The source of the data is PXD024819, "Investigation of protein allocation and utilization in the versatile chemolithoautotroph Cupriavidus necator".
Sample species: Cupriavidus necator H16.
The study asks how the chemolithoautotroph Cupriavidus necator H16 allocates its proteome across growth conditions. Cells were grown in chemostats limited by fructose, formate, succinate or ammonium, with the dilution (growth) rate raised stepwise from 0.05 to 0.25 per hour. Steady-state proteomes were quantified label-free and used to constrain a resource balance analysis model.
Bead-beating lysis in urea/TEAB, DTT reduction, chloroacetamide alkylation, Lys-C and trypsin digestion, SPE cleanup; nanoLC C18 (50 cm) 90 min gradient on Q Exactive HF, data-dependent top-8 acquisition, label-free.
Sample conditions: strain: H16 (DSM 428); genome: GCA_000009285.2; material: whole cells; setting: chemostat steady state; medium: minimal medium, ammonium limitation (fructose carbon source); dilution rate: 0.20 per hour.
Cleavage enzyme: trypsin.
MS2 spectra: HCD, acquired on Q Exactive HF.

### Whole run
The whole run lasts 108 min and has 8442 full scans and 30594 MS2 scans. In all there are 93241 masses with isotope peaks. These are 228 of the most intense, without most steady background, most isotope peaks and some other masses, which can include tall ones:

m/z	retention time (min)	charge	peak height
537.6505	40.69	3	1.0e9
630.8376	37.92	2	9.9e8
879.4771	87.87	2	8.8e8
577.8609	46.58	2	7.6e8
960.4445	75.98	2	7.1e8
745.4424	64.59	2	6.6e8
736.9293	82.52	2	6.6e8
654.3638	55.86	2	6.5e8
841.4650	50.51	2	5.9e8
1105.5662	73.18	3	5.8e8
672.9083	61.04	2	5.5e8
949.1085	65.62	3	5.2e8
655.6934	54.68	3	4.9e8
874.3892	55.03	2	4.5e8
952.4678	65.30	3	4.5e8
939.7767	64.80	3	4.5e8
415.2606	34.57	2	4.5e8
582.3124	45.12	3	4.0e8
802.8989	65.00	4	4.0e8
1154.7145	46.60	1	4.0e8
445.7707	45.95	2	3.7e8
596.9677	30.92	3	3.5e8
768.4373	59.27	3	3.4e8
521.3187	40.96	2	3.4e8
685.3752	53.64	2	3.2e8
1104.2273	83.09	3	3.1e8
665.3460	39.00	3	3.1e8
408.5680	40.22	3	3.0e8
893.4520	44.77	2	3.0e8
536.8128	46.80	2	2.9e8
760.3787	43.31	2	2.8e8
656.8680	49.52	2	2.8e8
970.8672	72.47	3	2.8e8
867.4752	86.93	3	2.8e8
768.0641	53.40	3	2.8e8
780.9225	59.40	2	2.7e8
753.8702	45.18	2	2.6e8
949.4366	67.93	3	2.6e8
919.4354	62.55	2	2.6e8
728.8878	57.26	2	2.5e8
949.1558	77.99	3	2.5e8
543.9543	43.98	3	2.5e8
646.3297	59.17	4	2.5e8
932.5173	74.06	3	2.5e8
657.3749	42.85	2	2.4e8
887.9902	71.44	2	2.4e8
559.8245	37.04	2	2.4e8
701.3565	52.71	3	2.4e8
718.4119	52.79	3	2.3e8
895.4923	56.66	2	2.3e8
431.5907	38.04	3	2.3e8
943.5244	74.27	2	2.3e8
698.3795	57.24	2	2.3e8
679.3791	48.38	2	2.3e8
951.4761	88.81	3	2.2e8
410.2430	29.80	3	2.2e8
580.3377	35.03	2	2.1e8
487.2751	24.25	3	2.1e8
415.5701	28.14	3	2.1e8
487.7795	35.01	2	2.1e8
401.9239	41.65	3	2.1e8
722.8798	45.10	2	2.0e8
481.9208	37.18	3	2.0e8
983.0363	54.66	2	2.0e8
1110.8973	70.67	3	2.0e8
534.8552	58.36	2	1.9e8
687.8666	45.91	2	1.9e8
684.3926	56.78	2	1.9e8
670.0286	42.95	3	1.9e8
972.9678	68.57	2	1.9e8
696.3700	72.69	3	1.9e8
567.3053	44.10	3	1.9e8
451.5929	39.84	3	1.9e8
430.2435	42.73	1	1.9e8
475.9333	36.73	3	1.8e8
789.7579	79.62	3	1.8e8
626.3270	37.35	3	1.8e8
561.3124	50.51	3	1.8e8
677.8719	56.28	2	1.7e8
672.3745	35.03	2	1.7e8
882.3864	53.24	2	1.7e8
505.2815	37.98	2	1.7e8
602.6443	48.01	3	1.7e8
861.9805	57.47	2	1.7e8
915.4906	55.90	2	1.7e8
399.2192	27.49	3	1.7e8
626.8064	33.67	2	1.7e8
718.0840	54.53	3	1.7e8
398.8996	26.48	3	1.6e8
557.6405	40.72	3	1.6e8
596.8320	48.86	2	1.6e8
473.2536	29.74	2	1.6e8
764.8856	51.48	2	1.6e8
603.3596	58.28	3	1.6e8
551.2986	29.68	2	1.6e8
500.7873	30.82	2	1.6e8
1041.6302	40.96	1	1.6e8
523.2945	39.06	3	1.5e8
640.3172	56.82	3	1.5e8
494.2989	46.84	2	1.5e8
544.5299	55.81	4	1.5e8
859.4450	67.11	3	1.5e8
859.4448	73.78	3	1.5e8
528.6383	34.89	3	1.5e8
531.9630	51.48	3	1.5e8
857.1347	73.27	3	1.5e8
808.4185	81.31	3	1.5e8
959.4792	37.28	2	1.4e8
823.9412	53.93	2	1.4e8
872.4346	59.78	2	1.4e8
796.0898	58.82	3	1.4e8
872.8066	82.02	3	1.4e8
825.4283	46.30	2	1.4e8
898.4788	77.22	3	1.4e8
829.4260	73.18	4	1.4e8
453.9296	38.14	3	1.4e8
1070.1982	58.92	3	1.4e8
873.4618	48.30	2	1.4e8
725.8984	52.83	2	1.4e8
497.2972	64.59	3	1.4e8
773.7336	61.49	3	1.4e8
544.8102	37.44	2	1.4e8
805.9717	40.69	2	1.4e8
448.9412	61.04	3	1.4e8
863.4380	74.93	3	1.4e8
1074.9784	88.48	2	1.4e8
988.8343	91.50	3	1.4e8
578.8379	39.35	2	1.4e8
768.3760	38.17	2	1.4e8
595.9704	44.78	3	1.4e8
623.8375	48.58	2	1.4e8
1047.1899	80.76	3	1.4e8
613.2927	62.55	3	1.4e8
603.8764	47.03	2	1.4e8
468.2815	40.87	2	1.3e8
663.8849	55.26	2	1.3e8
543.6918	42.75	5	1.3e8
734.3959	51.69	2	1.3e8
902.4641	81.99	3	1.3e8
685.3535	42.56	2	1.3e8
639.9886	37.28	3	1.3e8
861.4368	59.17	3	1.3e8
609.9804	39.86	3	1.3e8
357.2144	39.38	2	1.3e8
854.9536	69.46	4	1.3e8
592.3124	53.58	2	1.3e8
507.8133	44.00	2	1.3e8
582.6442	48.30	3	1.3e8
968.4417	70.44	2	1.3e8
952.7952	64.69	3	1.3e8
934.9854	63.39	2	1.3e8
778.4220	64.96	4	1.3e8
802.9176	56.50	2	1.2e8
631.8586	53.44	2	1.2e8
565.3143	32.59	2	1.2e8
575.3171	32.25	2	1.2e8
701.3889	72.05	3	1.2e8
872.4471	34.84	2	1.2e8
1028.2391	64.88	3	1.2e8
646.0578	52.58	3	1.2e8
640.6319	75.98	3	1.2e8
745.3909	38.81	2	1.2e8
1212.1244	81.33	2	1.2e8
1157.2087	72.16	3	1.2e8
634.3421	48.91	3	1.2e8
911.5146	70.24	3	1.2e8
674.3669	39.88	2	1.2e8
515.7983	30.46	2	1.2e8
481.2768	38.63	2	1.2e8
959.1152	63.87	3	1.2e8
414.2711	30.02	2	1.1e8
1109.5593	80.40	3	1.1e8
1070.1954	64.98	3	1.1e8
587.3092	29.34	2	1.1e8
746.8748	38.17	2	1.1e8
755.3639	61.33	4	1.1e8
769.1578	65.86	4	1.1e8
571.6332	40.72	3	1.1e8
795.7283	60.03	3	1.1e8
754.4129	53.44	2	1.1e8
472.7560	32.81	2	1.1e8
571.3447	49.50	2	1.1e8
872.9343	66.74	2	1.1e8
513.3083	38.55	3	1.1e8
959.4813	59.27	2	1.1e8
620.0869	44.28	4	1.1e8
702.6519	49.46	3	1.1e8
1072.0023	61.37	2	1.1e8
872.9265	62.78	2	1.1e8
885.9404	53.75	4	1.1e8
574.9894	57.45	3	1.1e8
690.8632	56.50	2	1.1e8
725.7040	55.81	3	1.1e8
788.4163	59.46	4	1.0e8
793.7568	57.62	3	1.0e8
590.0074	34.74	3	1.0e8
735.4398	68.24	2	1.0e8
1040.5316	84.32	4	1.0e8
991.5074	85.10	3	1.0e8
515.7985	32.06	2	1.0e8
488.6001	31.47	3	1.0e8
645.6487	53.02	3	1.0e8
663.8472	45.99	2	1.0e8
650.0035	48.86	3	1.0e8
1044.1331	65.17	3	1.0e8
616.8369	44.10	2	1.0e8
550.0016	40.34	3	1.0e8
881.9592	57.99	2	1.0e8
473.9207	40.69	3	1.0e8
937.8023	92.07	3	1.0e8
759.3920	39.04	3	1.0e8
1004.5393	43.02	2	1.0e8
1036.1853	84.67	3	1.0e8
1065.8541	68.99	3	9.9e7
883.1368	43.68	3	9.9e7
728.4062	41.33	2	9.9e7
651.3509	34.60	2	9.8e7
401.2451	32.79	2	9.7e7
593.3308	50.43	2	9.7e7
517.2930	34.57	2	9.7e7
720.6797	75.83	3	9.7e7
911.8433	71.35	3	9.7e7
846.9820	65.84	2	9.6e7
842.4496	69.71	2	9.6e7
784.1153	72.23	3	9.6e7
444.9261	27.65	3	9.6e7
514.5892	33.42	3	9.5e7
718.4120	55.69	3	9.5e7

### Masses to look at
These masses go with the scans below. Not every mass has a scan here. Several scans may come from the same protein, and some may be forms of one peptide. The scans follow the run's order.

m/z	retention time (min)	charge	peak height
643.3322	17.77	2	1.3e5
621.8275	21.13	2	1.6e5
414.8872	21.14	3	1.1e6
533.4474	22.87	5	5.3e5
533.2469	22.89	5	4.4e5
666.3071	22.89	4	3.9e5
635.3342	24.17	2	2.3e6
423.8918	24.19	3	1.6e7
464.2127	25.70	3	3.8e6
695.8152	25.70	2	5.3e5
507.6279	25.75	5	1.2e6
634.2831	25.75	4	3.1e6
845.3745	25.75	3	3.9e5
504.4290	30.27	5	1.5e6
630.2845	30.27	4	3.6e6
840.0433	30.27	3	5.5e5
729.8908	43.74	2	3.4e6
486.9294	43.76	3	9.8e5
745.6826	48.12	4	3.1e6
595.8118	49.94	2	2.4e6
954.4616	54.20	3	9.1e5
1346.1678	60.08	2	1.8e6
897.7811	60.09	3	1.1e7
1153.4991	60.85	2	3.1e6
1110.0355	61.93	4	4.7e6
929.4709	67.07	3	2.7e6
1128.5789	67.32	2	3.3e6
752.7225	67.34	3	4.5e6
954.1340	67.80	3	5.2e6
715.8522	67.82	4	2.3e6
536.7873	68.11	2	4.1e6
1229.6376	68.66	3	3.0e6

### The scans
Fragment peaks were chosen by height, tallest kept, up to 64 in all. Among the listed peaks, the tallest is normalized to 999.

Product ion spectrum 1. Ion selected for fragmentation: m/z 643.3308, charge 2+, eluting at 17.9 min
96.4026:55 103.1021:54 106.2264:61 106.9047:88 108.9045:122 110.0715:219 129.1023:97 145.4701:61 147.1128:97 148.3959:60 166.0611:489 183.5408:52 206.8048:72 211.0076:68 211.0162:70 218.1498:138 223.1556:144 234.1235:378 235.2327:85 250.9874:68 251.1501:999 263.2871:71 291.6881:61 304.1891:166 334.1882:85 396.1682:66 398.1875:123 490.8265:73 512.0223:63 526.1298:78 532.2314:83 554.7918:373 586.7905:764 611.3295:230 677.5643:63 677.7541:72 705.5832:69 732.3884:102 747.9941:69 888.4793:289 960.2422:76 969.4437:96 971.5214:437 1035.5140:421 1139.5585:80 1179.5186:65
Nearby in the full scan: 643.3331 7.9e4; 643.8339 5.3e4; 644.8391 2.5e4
Peptide candidates:
1) IHM[Oxidation]GVTAENVAK	confident
Ion assignments: 110.0715 = imm(H), 129.1023 = y1-H2O, 147.1128 = y1, 218.1498 = y2, 223.1556 = a2, 251.1501 = b2, 334.1882 = b3-CH4SO, 398.1875 = b3, 554.7918 = y11-CH4SO++, 586.7905 = y11++, 611.3295 = precursor-CH4SO++, 732.3884 = y7, 888.4793 = y9, 969.4437 = b9, 971.5214 = y10-CH4SO, 1035.5140 = y10, 1139.5585 = b11

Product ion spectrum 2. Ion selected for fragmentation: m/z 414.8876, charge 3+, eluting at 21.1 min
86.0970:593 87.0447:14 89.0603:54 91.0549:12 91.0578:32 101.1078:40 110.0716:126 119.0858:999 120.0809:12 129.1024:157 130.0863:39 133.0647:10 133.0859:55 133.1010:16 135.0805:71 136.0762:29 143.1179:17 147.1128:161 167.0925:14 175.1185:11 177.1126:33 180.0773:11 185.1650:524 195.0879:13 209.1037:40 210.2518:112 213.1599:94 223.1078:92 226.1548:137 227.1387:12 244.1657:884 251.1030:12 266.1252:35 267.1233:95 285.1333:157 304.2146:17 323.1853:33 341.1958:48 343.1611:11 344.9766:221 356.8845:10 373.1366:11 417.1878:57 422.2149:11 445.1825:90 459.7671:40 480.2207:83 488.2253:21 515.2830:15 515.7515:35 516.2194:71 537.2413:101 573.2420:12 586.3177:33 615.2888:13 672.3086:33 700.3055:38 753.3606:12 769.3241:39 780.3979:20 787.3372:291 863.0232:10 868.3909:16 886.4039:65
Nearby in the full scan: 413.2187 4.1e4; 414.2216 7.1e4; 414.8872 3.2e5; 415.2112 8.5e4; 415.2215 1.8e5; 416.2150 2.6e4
Peptide candidates:
1) LVSYGHAGVDPK	confident
Ion assignments: 86.0970 = imm(L/I), 101.1078 = imm(K), 110.0716 = imm(H), 129.1024 = y1-H2O, 130.0863 = y1-NH3, 136.0762 = imm(Y), 147.1128 = y1, 167.0925 = int(GH-CO), 185.1650 = a2, 195.0879 = int(GH), 209.1037 = int(HA), 213.1599 = b2, 223.1078 = int(SY-CO), 226.1548 = y2-H2O, 227.1387 = y2-NH3, 244.1657 = y2, 251.1030 = int(SY), 266.1252 = int(GHA), 343.1611 = int(AGVD), 445.1825 = int(SYGH), 515.2830 = y5, 515.7515 = y10++, 586.3177 = y6, 780.3979 = y8

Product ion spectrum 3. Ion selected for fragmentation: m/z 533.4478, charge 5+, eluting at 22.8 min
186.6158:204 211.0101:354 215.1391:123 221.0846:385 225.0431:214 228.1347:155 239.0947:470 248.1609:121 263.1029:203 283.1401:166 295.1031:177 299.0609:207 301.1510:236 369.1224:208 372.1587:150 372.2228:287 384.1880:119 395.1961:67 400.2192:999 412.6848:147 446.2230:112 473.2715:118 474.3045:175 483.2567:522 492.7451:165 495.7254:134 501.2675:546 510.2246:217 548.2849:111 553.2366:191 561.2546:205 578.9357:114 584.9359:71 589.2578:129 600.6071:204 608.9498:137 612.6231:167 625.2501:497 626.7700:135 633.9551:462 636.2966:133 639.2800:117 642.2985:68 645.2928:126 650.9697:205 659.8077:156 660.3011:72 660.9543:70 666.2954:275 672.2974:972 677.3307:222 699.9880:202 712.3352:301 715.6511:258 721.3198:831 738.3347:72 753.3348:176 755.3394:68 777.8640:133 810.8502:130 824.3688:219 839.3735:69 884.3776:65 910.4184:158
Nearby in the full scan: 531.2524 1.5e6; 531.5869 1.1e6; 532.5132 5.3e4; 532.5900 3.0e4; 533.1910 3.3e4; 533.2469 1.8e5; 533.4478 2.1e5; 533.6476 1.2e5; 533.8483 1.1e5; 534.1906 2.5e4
Peptide candidates:
1) KGDVTFDTDEHVRHDATIDDM[Oxidation]TK isolated at M+1	confident
Ion assignments: 215.1391 = int(TI), 248.1609 = y2, 263.1029 = int(FD), 283.1401 = b3-H2O, 301.1510 = b3, 372.2228 = a4, 395.1961 = y3, 400.2192 = b4, 446.2230 = y4-CH4SO, 473.2715 = a5, 483.2567 = b5-H2O, 501.2675 = b5, 510.2246 = y4, 561.2546 = y5-CH4SO, 584.9359 = b15+++, 625.2501 = y5, 633.9551 = y16+++, 642.2985 = b17+++, 659.8077 = y11++, 672.2974 = y17+++, 721.3198 = y18+++, 738.3347 = y6, 777.8640 = y13++, 910.4184 = y8

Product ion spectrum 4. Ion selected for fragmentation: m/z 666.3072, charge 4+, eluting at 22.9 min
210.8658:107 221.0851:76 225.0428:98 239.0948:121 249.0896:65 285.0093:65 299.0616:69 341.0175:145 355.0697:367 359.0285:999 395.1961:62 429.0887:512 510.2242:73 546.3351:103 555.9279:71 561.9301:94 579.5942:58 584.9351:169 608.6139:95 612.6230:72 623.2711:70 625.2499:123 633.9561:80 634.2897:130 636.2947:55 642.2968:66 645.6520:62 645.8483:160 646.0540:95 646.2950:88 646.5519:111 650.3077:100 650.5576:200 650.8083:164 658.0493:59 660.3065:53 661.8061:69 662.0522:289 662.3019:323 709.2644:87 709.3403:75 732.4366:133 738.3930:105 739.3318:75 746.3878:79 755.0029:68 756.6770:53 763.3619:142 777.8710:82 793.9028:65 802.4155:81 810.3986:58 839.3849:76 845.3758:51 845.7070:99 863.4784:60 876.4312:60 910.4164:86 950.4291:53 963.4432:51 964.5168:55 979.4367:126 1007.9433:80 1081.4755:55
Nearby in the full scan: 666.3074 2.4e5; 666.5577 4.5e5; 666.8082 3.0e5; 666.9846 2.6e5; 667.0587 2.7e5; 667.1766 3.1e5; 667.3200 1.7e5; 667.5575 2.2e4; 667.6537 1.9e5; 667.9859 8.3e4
Peptide candidates:
1) KGDVTFDTDEHVRHDATIDDM[Oxidation]TK	confident
Ion assignments: 395.1961 = y3, 510.2242 = y4, 561.9301 = y14+++, 584.9351 = b15+++, 608.6139 = b16+++, 623.2711 = b11++, 625.2499 = y5, 633.9561 = y16+++, 634.2897 = y16+++ isotope, 642.2968 = b17+++, 650.3077 = precursor-CH4SO++++, 650.5576 = precursor-CH4SO++++ isotope, 650.8083 = precursor-CH4SO++++ 2nd isotope, 661.8061 = precursor-H2O++++, 662.0522 = precursor-NH3++++, 662.3019 = precursor-NH3++++ isotope, 709.3403 = y12++, 755.0029 = y19+++, 756.6770 = b20+++, 763.3619 = b7, 777.8710 = y13++, 839.3849 = y7, 845.3758 = y22+++, 845.7070 = y22+++ isotope, 910.4164 = y8, 950.4291 = y16++, 979.4367 = b9, 1007.9433 = y17++, 1081.4755 = y18++
Further peaks fit a co-eluting peptide: M[Oxidation]TM[Oxidation]QGGAPGTATMSVSGVRK (3+, m/z 666.99): 249.0896 = b2, 546.3351 = y5, 709.2644 = b7, 732.4366 = y7, 863.4784 = y8

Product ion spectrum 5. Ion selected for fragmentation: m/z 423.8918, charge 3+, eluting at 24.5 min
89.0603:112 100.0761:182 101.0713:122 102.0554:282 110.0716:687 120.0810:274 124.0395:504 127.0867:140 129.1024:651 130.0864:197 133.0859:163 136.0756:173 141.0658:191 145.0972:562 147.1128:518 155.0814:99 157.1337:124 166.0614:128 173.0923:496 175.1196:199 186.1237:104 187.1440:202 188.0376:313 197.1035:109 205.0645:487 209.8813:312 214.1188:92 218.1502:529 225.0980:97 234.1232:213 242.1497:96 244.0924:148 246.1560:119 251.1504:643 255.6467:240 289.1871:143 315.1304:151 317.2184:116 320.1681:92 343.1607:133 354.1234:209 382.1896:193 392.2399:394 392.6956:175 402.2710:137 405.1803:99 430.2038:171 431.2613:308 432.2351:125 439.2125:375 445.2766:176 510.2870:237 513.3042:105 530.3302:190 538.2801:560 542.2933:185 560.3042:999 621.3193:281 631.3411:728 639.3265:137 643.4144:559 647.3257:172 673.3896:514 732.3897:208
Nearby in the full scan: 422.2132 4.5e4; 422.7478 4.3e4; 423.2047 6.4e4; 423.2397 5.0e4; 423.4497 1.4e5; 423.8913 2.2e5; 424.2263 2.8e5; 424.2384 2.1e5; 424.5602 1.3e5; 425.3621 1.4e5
Relative to scan 1, this peptide measures about 15.99 Da lighter. Shared peaks include that scan's b2, y1, y2 and y7. Shifted by that mass: scan 1's b3 to 382.1896.
Peptide candidates:
1) IHMGVTAENVAK	confident
Ion assignments: 102.0554 = imm(E), 110.0716 = imm(H), 129.1024 = y1-H2O, 130.0864 = y1-NH3, 147.1128 = y1, 218.1502 = y2, 251.1504 = b2, 315.1304 = int(AEN), 317.2184 = y3, 320.1681 = b6++, 343.1607 = int(ENV), 382.1896 = b3, 431.2613 = y4, 439.2125 = b4, 510.2870 = a5, 538.2801 = b5, 542.2933 = y5-H2O, 560.3042 = y5, 621.3193 = b6-H2O, 631.3411 = y6, 639.3265 = b6, 732.3897 = y7

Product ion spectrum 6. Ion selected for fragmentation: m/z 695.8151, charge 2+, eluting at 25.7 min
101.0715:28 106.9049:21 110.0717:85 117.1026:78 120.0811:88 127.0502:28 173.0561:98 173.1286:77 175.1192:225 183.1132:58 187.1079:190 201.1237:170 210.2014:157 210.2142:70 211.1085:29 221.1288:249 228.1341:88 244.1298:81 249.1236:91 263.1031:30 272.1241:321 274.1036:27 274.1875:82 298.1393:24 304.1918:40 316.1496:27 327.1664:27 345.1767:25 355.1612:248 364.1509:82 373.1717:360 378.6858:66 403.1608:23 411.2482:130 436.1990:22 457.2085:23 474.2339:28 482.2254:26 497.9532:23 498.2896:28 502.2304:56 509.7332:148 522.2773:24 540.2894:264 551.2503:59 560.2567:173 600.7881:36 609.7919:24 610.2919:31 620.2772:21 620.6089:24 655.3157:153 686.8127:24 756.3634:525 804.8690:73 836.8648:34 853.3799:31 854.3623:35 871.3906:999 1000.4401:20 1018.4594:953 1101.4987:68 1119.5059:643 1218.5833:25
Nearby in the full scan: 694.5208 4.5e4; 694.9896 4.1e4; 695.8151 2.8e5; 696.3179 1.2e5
Peptide candidates:
1) GDVTFDTDEHVR	confident
Ion assignments: 110.0717 = imm(H), 120.0811 = imm(F), 173.0561 = b2, 173.1286 = int(VT-CO), 175.1192 = y1, 183.1132 = int(VT-H2O), 201.1237 = int(VT), 221.1288 = int(TF-CO), 244.1298 = a3, 249.1236 = int(TF), 263.1031 = int(FD), 272.1241 = b3, 274.1875 = y2, 298.1393 = int(DVT-H2O), 316.1496 = int(DVT), 345.1767 = a4, 355.1612 = b4-H2O, 364.1509 = int(TFD), 373.1717 = b4, 378.6858 = y6++, 411.2482 = y3, 436.1990 = y7++, 502.2304 = b5-H2O, 509.7332 = y8++, 522.2773 = y4-H2O, 540.2894 = y4, 551.2503 = y9-H2O++, 560.2567 = y9++, 600.7881 = y10-H2O++, 609.7919 = y10++, 610.2919 = y10++ isotope, 655.3157 = y5, 686.8127 = precursor-H2O++, 756.3634 = y6, 853.3799 = y7-H2O, 854.3623 = y7-NH3, 871.3906 = y7, 1000.4401 = y8-H2O, 1018.4594 = y8, 1101.4987 = y9-H2O, 1119.5059 = y9, 1218.5833 = y10

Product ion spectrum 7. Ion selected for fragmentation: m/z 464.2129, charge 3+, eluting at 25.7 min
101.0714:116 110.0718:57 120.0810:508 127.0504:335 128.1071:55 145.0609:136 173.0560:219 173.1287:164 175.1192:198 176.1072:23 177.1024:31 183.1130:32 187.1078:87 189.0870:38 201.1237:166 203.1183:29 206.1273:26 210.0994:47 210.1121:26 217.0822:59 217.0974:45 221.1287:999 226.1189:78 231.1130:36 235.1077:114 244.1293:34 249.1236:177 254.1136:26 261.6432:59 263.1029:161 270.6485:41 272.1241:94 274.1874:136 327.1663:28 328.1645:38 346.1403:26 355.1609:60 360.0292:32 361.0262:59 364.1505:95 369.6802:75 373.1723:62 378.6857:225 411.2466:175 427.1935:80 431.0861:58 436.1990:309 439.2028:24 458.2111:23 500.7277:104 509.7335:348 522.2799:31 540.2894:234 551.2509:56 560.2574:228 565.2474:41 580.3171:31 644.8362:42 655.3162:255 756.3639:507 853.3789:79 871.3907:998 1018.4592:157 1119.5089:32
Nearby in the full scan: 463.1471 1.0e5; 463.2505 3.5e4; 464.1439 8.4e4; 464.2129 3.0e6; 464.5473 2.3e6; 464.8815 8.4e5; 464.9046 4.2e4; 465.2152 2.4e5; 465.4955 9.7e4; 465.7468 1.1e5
Same neutral mass as scan 6, in a different charge state and at about the same time. Shared peaks include scan 6's y6, y6++, y7, y7++, y8, y8++, y9 and y9++.
Peptide candidates:
1) GDVTFDTDEHVR	confident
Ion assignments: 110.0718 = imm(H), 120.0810 = imm(F), 145.0609 = a2, 173.0560 = b2, 173.1287 = int(VT-CO), 175.1192 = y1, 183.1130 = int(VT-H2O), 189.0870 = int(DT-CO), 201.1237 = int(VT), 206.1273 = y3++, 217.0822 = int(DT), 221.1287 = int(TF-CO), 231.1130 = int(TF-H2O), 235.1077 = int(FD-CO), 244.1293 = a3, 249.1236 = int(TF), 254.1136 = b3-H2O, 261.6432 = y4-H2O++, 263.1029 = int(FD), 270.6485 = y4++, 272.1241 = b3, 274.1874 = y2, 328.1645 = y5++, 346.1403 = int(TFD-H2O), 355.1609 = b4-H2O, 364.1505 = int(TFD), 369.6802 = y6-H2O++, 373.1723 = b4, 378.6857 = y6++, 411.2466 = y3, 427.1935 = y7-H2O++, 436.1990 = y7++, 458.2111 = precursor-H2O+++, 500.7277 = y8-H2O++, 509.7335 = y8++, 522.2799 = y4-H2O, 540.2894 = y4, 551.2509 = y9-H2O++, 560.2574 = y9++, 655.3162 = y5, 756.3639 = y6, 853.3789 = y7-H2O, 871.3907 = y7, 1018.4592 = y8, 1119.5089 = y9

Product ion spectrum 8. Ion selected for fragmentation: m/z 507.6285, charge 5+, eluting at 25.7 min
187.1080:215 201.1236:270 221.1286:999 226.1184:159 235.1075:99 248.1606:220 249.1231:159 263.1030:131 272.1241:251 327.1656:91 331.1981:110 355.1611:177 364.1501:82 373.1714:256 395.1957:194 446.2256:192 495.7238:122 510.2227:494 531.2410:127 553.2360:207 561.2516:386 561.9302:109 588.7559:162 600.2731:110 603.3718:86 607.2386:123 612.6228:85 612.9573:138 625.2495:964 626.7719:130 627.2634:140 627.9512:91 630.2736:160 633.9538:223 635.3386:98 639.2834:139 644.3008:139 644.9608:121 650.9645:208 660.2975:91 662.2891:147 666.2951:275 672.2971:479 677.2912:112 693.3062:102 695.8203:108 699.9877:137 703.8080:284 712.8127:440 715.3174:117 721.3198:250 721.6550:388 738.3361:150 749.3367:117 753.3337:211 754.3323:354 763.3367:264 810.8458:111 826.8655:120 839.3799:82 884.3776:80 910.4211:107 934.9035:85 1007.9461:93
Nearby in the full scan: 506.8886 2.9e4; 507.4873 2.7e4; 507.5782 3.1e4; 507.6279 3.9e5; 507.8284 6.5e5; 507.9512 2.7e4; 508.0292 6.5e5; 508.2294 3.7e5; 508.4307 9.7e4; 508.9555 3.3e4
Compared with scan 4, the neutral mass is about 128.09 Da lighter. Recurring here: that scan's y3, y4, y5, y7, y8, y14+++, y16+++ and y17++.
Peptide candidates:
1) GDVTFDTDEHVRHDATIDDM[Oxidation]TK	confident
Ion assignments: 248.1606 = y2, 272.1241 = b3, 331.1981 = y3-CH4SO, 355.1611 = b4-H2O, 364.1501 = int(TFD), 373.1714 = b4, 395.1957 = y3, 446.2256 = y4-CH4SO, 510.2227 = y4, 561.2516 = y5-CH4SO, 561.9302 = y14+++, 600.2731 = y15+++, 607.2386 = y5-H2O, 625.2495 = y5, 633.9538 = y16+++, 672.2971 = y17+++, 721.3198 = y18+++, 721.6550 = y18+++ isotope, 738.3361 = y6, 839.3799 = y7, 910.4211 = y8, 1007.9461 = y17++

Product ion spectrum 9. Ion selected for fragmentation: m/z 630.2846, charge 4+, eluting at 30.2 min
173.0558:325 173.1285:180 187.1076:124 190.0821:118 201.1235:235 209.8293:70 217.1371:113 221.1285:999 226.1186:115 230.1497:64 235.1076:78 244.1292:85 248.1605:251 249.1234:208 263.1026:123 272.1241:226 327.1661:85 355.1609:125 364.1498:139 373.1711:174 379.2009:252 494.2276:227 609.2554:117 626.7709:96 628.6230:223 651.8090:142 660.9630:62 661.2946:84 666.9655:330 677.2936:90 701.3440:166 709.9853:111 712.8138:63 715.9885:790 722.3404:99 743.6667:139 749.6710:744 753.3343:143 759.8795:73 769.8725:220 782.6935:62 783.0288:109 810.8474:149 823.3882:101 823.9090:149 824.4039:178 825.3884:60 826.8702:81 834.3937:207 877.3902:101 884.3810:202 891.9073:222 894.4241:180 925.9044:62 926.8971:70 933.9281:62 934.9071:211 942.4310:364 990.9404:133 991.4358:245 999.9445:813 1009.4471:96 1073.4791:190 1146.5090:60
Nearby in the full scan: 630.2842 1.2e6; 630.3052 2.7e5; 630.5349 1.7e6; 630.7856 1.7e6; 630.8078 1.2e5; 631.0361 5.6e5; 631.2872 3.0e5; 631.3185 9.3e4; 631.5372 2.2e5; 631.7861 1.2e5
Against scan 8, the neutral mass is about 16.00 Da lighter. Recurring here: that scan's b3, b4 and y2. Shifted by that mass: that scan's y3 to 379.2009, y4 to 494.2276, y5 to 609.2554, y6 to 722.3404, y7 to 823.3882.
Peptide candidates:
1) GDVTFDTDEHVRHDATIDDMTK	confident
Ion assignments: 173.0558 = b2, 173.1285 = int(VT-CO), 201.1235 = int(VT), 221.1285 = int(TF-CO), 230.1497 = y2-H2O, 235.1076 = int(FD-CO), 244.1292 = a3, 248.1605 = y2, 249.1234 = int(TF), 263.1026 = int(FD), 272.1241 = b3, 355.1609 = b4-H2O, 364.1498 = int(TFD), 373.1711 = b4, 379.2009 = y3, 494.2276 = y4, 609.2554 = y5, 628.6230 = y16+++, 651.8090 = y11++, 666.9655 = y17+++, 701.3440 = y12++, 715.9885 = y18+++, 722.3404 = y6, 749.6710 = y19+++, 769.8725 = y13++, 782.6935 = y20+++, 783.0288 = y20+++ isotope, 823.3882 = y7, 825.3884 = y14-H2O++, 834.3937 = y14++, 877.3902 = y8-NH3, 891.9073 = y15++, 894.4241 = y8, 942.4310 = y16++, 990.9404 = y17-H2O++, 991.4358 = y9-H2O, 999.9445 = y17++, 1009.4471 = y9, 1073.4791 = y18++, 1146.5090 = y10

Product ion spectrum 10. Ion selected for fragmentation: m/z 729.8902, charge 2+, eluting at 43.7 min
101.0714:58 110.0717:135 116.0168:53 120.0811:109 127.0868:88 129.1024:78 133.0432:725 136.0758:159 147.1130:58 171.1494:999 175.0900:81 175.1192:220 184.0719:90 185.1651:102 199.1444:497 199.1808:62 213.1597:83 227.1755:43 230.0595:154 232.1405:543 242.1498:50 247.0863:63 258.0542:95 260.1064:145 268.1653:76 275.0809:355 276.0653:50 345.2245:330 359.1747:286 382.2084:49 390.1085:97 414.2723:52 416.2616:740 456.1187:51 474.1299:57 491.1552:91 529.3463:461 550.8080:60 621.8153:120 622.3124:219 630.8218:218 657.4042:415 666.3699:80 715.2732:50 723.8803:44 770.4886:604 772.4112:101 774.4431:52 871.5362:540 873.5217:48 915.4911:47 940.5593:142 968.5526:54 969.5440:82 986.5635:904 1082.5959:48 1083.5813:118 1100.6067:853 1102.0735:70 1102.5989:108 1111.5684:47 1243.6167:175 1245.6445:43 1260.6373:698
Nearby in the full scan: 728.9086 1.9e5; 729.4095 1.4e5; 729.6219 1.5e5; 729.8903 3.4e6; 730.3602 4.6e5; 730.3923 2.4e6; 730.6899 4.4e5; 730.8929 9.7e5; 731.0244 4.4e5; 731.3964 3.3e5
Peptide candidates:
1) VVC[Carbamidomethyl]NN[Deamidated]TLQIALGR	confident
Ion assignments: 101.0714 = imm(Q), 133.0432 = imm(C(cam)), 171.1494 = a2, 175.1192 = y1, 199.1444 = b2, 232.1405 = y2, 242.1498 = int(LQ), 247.0863 = int(C[Carbamidomethyl]N-CO), 260.1064 = int(VC[Carbamidomethyl]), 275.0809 = int(C[Carbamidomethyl]N), 345.2245 = y3, 359.1747 = b3, 390.1085 = int(C[Carbamidomethyl]NN[Deamidated]), 416.2616 = y4, 491.1552 = int(C[Carbamidomethyl]NN[Deamidated]T), 529.3463 = y5, 550.8080 = y10++, 621.8153 = y11-H2O++, 622.3124 = y11-NH3++, 630.8218 = y11++, 657.4042 = y6, 770.4886 = y7, 871.5362 = y8, 968.5526 = y9-H2O, 969.5440 = y9-NH3, 986.5635 = y9, 1082.5959 = y10-H2O, 1083.5813 = y10-NH3, 1100.6067 = y10, 1243.6167 = y11-NH3, 1260.6373 = y11

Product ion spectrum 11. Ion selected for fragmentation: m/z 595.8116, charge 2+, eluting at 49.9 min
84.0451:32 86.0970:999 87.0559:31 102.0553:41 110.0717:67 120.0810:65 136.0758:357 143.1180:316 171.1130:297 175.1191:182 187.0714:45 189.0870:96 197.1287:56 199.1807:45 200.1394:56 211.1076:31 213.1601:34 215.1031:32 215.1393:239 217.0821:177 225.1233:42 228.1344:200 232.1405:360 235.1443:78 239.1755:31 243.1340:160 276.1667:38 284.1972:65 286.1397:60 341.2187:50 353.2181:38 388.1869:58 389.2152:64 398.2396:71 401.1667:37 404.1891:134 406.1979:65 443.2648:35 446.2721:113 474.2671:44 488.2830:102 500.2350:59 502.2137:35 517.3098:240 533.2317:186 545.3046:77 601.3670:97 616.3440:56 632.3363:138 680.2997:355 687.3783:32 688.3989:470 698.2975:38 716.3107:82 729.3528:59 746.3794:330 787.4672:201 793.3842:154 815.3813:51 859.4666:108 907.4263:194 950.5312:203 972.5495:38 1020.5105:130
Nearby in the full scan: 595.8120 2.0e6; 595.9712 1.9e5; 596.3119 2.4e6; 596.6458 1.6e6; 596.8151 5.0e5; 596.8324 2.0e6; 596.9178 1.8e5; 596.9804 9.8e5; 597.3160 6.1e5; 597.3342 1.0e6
Peptide candidates:
1) AVLNLFEGN[Deamidated]GR	confident
Ion assignments: 84.0451 = imm(E-H2O), 86.0970 = imm(L/I), 87.0559 = imm(N), 102.0553 = imm(E), 120.0810 = imm(F), 143.1180 = a2, 171.1130 = b2, 175.1191 = y1, 187.0714 = int(EG), 200.1394 = int(LN-CO), 213.1601 = int(VL), 228.1344 = int(LN), 232.1405 = y2, 284.1972 = b3, 341.2187 = int(LNL), 388.1869 = y7-H2O++, 398.2396 = b4, 404.1891 = y4, 533.2317 = y5, 680.2997 = y6, 793.3842 = y7, 907.4263 = y8, 1020.5105 = y9

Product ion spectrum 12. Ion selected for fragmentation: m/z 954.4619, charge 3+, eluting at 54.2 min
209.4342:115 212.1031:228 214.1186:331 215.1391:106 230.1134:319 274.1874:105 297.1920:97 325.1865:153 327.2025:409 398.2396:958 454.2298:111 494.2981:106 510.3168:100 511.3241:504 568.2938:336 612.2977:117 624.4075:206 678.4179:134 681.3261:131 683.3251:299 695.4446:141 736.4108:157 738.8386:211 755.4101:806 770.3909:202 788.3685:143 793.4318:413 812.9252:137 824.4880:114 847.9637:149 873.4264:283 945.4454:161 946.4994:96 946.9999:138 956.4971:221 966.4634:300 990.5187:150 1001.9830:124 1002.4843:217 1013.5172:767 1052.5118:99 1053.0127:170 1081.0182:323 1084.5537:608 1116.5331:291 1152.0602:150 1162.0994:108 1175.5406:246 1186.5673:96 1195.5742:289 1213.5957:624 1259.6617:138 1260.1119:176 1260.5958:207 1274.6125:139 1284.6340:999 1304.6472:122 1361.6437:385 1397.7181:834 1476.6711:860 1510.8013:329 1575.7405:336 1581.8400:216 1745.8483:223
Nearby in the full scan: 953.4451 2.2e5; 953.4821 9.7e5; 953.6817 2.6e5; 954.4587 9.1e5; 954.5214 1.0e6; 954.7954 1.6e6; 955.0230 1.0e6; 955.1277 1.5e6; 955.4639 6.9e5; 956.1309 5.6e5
Peptide candidates:
1) GATLESAAGTAWGLVN[Deamidated]SVTEYVDHQQR	confident
Ion assignments: 212.1031 = b3-H2O, 230.1134 = b3, 325.1865 = b4-H2O, 454.2298 = b5-H2O, 568.2938 = y4, 612.2977 = b7-H2O, 681.3261 = y11++, 683.3251 = y5, 738.8386 = y12++, 788.3685 = y13++, 873.4264 = y15++, 945.4454 = y7, 966.4634 = y16++, 1001.9830 = y17++, 1002.4843 = y17++ isotope, 1052.5118 = y18++, 1053.0127 = y18++ isotope, 1081.0182 = y19++, 1116.5331 = b12, 1152.0602 = y21++, 1175.5406 = y9, 1186.5673 = y22-H2O++, 1195.5742 = y22++, 1274.6125 = y10, 1361.6437 = y11, 1476.6711 = y12, 1575.7405 = y13, 1745.8483 = y15

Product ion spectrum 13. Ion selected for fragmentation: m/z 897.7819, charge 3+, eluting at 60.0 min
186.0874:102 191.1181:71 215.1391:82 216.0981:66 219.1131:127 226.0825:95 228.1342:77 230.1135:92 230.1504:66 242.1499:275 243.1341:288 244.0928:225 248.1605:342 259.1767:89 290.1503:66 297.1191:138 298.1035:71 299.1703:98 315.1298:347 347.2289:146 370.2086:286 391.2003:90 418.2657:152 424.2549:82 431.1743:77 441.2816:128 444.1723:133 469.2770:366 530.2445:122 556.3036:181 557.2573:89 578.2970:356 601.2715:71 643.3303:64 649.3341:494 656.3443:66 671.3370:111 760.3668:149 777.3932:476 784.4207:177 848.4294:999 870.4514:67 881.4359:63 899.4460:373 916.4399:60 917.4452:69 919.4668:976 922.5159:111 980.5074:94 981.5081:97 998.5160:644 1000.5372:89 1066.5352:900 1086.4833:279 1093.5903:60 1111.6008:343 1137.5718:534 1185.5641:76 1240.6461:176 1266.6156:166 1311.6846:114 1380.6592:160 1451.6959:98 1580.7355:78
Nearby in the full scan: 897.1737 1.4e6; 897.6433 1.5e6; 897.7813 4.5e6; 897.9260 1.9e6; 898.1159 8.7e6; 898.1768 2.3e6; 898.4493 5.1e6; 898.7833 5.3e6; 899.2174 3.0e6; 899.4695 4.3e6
Peptide candidates:
1) AGLQVSDLDVIEANEAFAAQAC[Carbamidomethyl]AVTK	confident
Ion assignments: 186.0874 = int(AN), 191.1181 = int(AF-CO), 215.1391 = int(IE-CO), 216.0981 = int(NE-CO), 219.1131 = int(AF), 226.0825 = int(NE-H2O), 228.1342 = int(QV), 230.1504 = y2-H2O, 242.1499 = b3, 243.1341 = int(IE), 244.0928 = int(NE), 248.1605 = y2, 290.1503 = int(AFA), 297.1191 = int(EAN-H2O), 299.1703 = int(GLQ), 315.1298 = int(EAN), 347.2289 = y3, 370.2086 = b4, 418.2657 = y4, 431.1743 = int(SDLD), 441.2816 = a5, 444.1723 = int(EANE), 469.2770 = b5, 556.3036 = b6, 578.2970 = y5, 649.3341 = y6, 671.3370 = b7, 760.3668 = y7-NH3, 777.3932 = y7, 784.4207 = b8, 848.4294 = y8, 881.4359 = b9-H2O, 899.4460 = b9, 919.4668 = y9, 980.5074 = b10-H2O, 981.5081 = b10-H2O isotope, 998.5160 = b10, 1066.5352 = y10, 1093.5903 = b11-H2O, 1111.6008 = b11, 1137.5718 = y11, 1240.6461 = b12, 1266.6156 = y12, 1311.6846 = b13, 1380.6592 = y13, 1451.6959 = y14, 1580.7355 = y15

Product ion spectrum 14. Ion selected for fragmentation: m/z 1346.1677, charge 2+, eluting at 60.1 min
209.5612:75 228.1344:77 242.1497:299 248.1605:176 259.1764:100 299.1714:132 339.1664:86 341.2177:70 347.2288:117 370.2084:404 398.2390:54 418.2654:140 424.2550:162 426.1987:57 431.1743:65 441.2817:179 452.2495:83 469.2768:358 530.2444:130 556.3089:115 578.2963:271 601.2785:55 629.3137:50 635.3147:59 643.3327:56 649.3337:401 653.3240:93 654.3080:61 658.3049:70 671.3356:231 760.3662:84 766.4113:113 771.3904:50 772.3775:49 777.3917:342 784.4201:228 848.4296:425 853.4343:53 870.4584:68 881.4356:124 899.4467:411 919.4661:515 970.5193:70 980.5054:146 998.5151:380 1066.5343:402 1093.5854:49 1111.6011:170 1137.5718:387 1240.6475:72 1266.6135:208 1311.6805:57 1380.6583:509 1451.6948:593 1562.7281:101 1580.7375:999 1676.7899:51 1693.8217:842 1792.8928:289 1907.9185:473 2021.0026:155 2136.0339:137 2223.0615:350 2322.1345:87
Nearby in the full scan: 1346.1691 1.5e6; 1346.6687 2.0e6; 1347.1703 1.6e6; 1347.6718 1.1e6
The same neutral mass as scan 13, at another charge and at about the same time. Shared peaks include scan 13's y8, y9, y10, y11, y12, y13, y14 and y15.
Peptide candidates:
1) AGLQVSDLDVIEANEAFAAQAC[Carbamidomethyl]AVTK	confident
Ion assignments: 228.1344 = int(QV), 242.1497 = b3, 248.1605 = y2, 299.1714 = int(GLQ), 341.2177 = int(LQV), 347.2288 = y3, 370.2084 = b4, 398.2390 = int(GLQV), 418.2654 = y4, 431.1743 = int(SDLD), 441.2817 = a5, 452.2495 = b5-NH3, 469.2768 = b5, 556.3089 = b6, 578.2963 = y5, 649.3337 = y6, 653.3240 = b7-H2O, 654.3080 = b7-NH3, 671.3356 = b7, 760.3662 = y7-NH3, 766.4113 = b8-H2O, 777.3917 = y7, 784.4201 = b8, 848.4296 = y8, 881.4356 = b9-H2O, 899.4467 = b9, 919.4661 = y9, 970.5193 = a10, 980.5054 = b10-H2O, 998.5151 = b10, 1066.5343 = y10, 1093.5854 = b11-H2O, 1111.6011 = b11, 1137.5718 = y11, 1240.6475 = b12, 1266.6135 = y12, 1311.6805 = b13, 1380.6583 = y13, 1451.6948 = y14, 1562.7281 = y15-H2O, 1580.7375 = y15, 1676.7899 = y16-NH3, 1693.8217 = y16, 1792.8928 = y17, 1907.9185 = y18, 2021.0026 = y19, 2136.0339 = y20, 2223.0615 = y21, 2322.1345 = y22

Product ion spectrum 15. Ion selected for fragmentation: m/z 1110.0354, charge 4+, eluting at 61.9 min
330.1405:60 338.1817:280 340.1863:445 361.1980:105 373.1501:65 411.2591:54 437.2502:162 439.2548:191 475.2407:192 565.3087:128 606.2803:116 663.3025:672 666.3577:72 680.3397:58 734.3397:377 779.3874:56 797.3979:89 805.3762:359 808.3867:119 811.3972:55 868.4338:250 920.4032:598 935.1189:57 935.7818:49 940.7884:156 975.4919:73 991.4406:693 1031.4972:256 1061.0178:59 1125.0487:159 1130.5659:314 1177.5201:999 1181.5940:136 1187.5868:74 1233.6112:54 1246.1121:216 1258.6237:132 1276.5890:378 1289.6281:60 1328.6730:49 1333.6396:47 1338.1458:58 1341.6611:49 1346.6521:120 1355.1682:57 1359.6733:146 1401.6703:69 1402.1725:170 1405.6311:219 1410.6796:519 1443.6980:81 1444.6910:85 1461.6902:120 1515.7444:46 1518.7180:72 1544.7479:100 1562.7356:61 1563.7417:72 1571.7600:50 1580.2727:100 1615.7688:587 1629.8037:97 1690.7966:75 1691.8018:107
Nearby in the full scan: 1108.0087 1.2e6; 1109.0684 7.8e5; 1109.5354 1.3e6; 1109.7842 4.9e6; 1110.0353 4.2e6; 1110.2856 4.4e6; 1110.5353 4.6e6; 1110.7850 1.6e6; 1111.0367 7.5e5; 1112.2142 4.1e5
Peptide candidates:
1) SHLVQTMAYVGATPWHGLGNQLESNQPLEVWADAAGMNWR isolated at M+2	confident
Ion assignments: 330.1405 = int(SNQ), 338.1817 = b3, 340.1863 = int(PLE), 361.1980 = y2, 373.1501 = int(WAD), 437.2502 = b4, 439.2548 = int(PLEV), 475.2407 = y3, 565.3087 = b5, 606.2803 = y4, 663.3025 = y5, 666.3577 = b6, 680.3397 = b13++, 734.3397 = y6, 779.3874 = b7-H2O, 797.3979 = b7, 805.3762 = y7, 808.3867 = y14++, 868.4338 = b8, 920.4032 = y8, 940.7884 = b26+++, 975.4919 = b18++, 991.4406 = y9, 1031.4972 = b9, 1061.0178 = b20++, 1125.0487 = b21++, 1130.5659 = b10, 1177.5201 = y10, 1181.5940 = b22++, 1187.5868 = b11, 1246.1121 = b23++, 1258.6237 = b12, 1276.5890 = y11, 1289.6281 = b24++, 1338.1458 = b25-NH3++, 1341.6611 = b13-H2O, 1346.6521 = b25++, 1359.6733 = b13, 1401.6703 = b26-H2O++, 1402.1725 = b26-NH3++, 1405.6311 = y12, 1410.6796 = b26++, 1515.7444 = b28++, 1518.7180 = y13, 1571.7600 = b29-NH3++, 1580.2727 = b29++, 1615.7688 = y14, 1629.8037 = b30++

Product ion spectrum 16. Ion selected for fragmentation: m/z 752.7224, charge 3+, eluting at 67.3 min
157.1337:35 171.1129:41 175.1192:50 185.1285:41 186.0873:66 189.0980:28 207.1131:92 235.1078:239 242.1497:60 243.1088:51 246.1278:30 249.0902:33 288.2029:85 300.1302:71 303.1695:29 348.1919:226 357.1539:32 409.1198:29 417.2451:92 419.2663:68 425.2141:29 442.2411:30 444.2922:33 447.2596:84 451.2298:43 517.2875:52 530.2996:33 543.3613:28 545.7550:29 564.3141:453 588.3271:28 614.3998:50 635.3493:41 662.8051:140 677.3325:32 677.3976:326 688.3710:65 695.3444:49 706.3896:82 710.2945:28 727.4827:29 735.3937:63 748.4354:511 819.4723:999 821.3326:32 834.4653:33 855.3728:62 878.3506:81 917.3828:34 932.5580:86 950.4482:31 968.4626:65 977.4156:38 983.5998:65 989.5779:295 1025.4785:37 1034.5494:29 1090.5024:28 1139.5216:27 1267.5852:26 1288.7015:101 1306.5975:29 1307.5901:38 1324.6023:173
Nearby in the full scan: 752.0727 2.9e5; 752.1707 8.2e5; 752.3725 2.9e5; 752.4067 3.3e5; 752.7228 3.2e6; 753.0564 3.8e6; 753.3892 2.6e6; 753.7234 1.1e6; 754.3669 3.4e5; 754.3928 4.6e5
Peptide candidates:
1) YALVTM[Oxidation]C[Carbamidomethyl]IGGGQGIAAIFERI	confident
Ion assignments: 157.1337 = int(AL-CO), 171.1129 = int(IG), 185.1285 = int(AL), 186.0873 = int(GQ), 207.1131 = a2, 235.1078 = b2, 242.1497 = int(GIA), 243.1088 = int(GGQ), 249.0902 = int(TM[Oxidation]), 288.2029 = y2, 300.1302 = int(GGGQ), 348.1919 = b3, 409.1198 = int(TM[Oxidation]C[Carbamidomethyl]), 417.2451 = y3, 419.2663 = a4, 447.2596 = b4, 530.2996 = b5-H2O, 564.3141 = y4, 677.3325 = b6-H2O, 677.3976 = y5, 695.3444 = b6, 748.4354 = y6, 819.4723 = y7, 855.3728 = b7, 932.5580 = y8, 950.4482 = b8-H2O, 968.4626 = b8, 989.5779 = y9, 1025.4785 = b9, 1139.5216 = b11, 1267.5852 = b12, 1288.7015 = y13, 1306.5975 = b13-H2O, 1307.5901 = b13-H2O isotope, 1324.6023 = b13

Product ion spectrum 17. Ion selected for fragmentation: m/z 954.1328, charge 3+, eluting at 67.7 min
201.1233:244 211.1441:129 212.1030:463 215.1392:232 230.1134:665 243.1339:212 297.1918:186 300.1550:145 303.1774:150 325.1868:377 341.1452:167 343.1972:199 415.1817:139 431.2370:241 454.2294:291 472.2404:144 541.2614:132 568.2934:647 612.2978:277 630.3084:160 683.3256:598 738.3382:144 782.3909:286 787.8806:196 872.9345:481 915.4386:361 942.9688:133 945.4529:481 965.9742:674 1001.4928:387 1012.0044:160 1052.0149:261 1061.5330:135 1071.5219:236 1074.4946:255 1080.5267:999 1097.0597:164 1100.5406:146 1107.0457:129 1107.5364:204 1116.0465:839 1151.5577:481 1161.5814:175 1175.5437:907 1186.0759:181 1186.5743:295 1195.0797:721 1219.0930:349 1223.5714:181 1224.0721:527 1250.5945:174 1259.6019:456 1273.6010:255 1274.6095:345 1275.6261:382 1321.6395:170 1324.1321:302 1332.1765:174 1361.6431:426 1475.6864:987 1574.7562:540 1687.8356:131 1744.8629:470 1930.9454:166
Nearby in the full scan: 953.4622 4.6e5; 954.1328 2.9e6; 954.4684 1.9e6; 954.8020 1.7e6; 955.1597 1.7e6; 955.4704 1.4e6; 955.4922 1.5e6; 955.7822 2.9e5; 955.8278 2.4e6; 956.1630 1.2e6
Compared with scan 12, the neutral mass is about 0.99 Da lighter. The peaks in common include that scan's b3, y4, y5, y7, y9, y10 and y11. Moved by the same mass, divided by the ion's charge: that scan's y12 to 1475.6864, y13 to 1574.7562, y13++ to 787.8806, y15 to 1744.8629, y15++ to 872.9345.
Peptide candidates:
1) GATLESAAGTAWGLVNSVTEYVDHQQR	confident
Ion assignments: 201.1233 = int(VT), 212.1030 = b3-H2O, 215.1392 = int(TL), 230.1134 = b3, 243.1339 = int(LE), 303.1774 = y2, 325.1868 = b4-H2O, 343.1972 = b4, 431.2370 = y3, 454.2294 = b5-H2O, 472.2404 = b5, 541.2614 = b6-H2O, 568.2934 = y4, 612.2978 = b7-H2O, 630.3084 = b7, 683.3256 = y5, 782.3909 = y6, 787.8806 = y13++, 872.9345 = y15++, 945.4529 = y7, 965.9742 = y16++, 1001.4928 = y17++, 1052.0149 = y18++, 1071.5219 = y19-H2O++, 1074.4946 = y8, 1080.5267 = y19++, 1107.0457 = y20-H2O++, 1107.5364 = y20-NH3++, 1116.0465 = y20++, 1151.5577 = y21++, 1175.5437 = y9, 1186.0759 = y22-H2O++, 1186.5743 = y22-NH3++, 1195.0797 = y22++, 1250.5945 = y23-H2O++, 1259.6019 = y23++, 1274.6095 = y10, 1361.6431 = y11, 1475.6864 = y12, 1574.7562 = y13, 1687.8356 = y14, 1744.8629 = y15, 1930.9454 = y16

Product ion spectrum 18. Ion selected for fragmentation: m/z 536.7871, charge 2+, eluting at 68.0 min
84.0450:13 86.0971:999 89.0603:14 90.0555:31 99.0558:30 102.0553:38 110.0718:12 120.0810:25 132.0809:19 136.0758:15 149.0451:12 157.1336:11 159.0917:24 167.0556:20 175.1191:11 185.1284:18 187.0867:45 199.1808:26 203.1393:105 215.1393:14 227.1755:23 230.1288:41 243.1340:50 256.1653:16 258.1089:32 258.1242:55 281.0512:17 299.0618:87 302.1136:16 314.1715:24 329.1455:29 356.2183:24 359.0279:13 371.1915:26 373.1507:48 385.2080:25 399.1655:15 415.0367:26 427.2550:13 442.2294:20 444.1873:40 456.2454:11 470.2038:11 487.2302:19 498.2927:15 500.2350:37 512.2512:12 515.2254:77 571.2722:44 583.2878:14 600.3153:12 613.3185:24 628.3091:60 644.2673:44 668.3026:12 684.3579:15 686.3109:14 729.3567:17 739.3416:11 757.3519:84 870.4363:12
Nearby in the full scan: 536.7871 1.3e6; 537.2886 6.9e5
Peptide candidates:
1) AWDAAIELIA	confident
Ion assignments: 84.0450 = imm(E-H2O), 86.0971 = imm(L/I), 90.0555 = y1, 102.0553 = imm(E), 159.0917 = imm(W), 185.1284 = y2-H2O, 199.1808 = int(LI-CO), 203.1393 = y2, 215.1393 = int(IE-CO), 227.1755 = int(LI), 230.1288 = a2, 243.1340 = int(IE), 256.1653 = int(AAI), 258.1089 = int(DAA), 258.1242 = b2, 302.1136 = int(WD), 314.1715 = int(AIE), 356.2183 = int(IEL), 371.1915 = int(DAAI), 373.1507 = b3, 385.2080 = int(AAIE), 427.2550 = y4-H2O, 444.1873 = b4, 487.2302 = a5, 515.2254 = b5, 600.3153 = a6, 628.3091 = b6, 729.3567 = a7, 739.3416 = b7-H2O, 757.3519 = b7, 870.4363 = b8

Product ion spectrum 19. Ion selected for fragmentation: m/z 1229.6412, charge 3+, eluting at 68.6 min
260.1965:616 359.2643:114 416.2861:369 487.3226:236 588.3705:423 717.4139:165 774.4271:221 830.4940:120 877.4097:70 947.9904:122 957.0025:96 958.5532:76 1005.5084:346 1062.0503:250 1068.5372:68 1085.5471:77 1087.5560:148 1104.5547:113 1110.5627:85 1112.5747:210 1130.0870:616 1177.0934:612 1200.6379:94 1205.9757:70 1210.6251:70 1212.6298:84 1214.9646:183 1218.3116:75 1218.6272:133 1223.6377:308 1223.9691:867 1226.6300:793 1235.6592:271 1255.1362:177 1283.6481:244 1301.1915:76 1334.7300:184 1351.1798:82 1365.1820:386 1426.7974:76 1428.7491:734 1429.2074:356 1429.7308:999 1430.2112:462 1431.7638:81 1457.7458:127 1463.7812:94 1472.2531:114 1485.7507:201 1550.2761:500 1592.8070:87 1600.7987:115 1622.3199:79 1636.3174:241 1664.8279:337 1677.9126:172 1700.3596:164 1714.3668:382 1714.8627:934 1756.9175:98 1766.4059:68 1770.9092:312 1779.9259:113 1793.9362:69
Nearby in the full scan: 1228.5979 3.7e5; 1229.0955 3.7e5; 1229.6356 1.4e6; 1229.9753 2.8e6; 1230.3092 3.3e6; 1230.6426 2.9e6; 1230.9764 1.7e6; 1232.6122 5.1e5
Peptide candidates:
1) RYQVVQPSEILDFYRDLTEVGGYQLETAGVLK	confident
Ion assignments: 260.1965 = y2, 359.2643 = y3, 416.2861 = y4, 487.3226 = y5, 588.3705 = y6, 717.4139 = y7, 774.4271 = b6, 830.4940 = y8, 947.9904 = b15++, 958.5532 = y9, 1005.5084 = b16++, 1062.0503 = b17++, 1087.5560 = b9, 1112.5747 = b18++, 1130.0870 = y20++, 1177.0934 = b19++, 1200.6379 = b10, 1218.6272 = y12-NH3, 1223.6377 = precursor-H2O+++, 1223.9691 = precursor-NH3+++, 1226.6300 = b20++, 1235.6592 = y12, 1255.1362 = b21++, 1283.6481 = b22++, 1334.7300 = y13, 1365.1820 = b23++, 1428.7491 = b12, 1429.2074 = b24++, 1463.7812 = y14, 1485.7507 = b25++, 1550.2761 = b26++, 1600.7987 = b27++, 1636.3174 = b28++, 1664.8279 = b29++, 1677.9126 = y16, 1714.3668 = b30++, 1714.8627 = b30++ isotope, 1756.9175 = y31-H2O++, 1770.9092 = b31++

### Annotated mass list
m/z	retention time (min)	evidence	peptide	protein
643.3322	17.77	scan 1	IHM[Oxidation]GVTAENVAK	bktB
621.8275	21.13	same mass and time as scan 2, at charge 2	LVSYGHAGVDPK	bktB
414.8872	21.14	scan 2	LVSYGHAGVDPK	bktB
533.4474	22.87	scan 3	KGDVTFDTDEHVRHDATIDDM[Oxidation]TK isolated at M+1	bktB
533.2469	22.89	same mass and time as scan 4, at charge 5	KGDVTFDTDEHVRHDATIDDM[Oxidation]TK	bktB
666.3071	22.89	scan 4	KGDVTFDTDEHVRHDATIDDM[Oxidation]TK	bktB
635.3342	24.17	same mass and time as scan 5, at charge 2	IHMGVTAENVAK	bktB
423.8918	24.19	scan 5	IHMGVTAENVAK	bktB
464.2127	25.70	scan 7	GDVTFDTDEHVR	bktB
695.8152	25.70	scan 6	GDVTFDTDEHVR	bktB
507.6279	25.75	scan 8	GDVTFDTDEHVRHDATIDDM[Oxidation]TK	bktB
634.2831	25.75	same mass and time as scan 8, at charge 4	GDVTFDTDEHVRHDATIDDM[Oxidation]TK	bktB
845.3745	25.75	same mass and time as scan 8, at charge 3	GDVTFDTDEHVRHDATIDDM[Oxidation]TK	bktB
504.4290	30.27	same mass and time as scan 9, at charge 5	GDVTFDTDEHVRHDATIDDMTK	bktB
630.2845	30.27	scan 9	GDVTFDTDEHVRHDATIDDMTK	bktB
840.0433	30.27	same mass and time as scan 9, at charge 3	GDVTFDTDEHVRHDATIDDMTK	bktB
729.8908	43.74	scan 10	VVC[Carbamidomethyl]NN[Deamidated]TLQIALGR	PHG299
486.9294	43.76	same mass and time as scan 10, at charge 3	VVC[Carbamidomethyl]NN[Deamidated]TLQIALGR	PHG299
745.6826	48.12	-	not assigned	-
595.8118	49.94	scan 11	AVLNLFEGN[Deamidated]GR	PHG299
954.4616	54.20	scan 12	GATLESAAGTAWGLVN[Deamidated]SVTEYVDHQQR	PHG299
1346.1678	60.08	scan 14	AGLQVSDLDVIEANEAFAAQAC[Carbamidomethyl]AVTK	bktB
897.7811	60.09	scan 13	AGLQVSDLDVIEANEAFAAQAC[Carbamidomethyl]AVTK	bktB
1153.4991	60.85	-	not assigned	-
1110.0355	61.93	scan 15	SHLVQTMAYVGATPWHGLGNQLESNQPLEVWADAAGMNWR isolated at M+2	PHG299
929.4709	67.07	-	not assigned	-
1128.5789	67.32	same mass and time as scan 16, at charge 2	YALVTM[Oxidation]C[Carbamidomethyl]IGGGQGIAAIFERI	bktB
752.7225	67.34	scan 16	YALVTM[Oxidation]C[Carbamidomethyl]IGGGQGIAAIFERI	bktB
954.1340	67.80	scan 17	GATLESAAGTAWGLVNSVTEYVDHQQR	PHG299
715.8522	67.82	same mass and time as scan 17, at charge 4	GATLESAAGTAWGLVNSVTEYVDHQQR	PHG299
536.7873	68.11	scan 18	AWDAAIELIA	PHG299
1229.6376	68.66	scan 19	RYQVVQPSEILDFYRDLTEVGGYQLETAGVLK	PHG299

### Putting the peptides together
- Scans 1, 2, 3, 4, 5, 6, 7, 8, 9, 13, 14 and 16: 7 peptides of Beta-ketothiolase BktB (bktB, Q0KBP1). These scans cover residues 156-167, 209-231, 277-288, 305-330 and 374-394 of its 394 residues.
- Scans 10, 11, 12, 15, 17, 18 and 19: 6 peptides of DUF932 domain-containing protein (PHG299, Q7WX43). These scans cover residues 2-41, 83-114, 162-174, 253-290 and 313-322 of its 322 residues.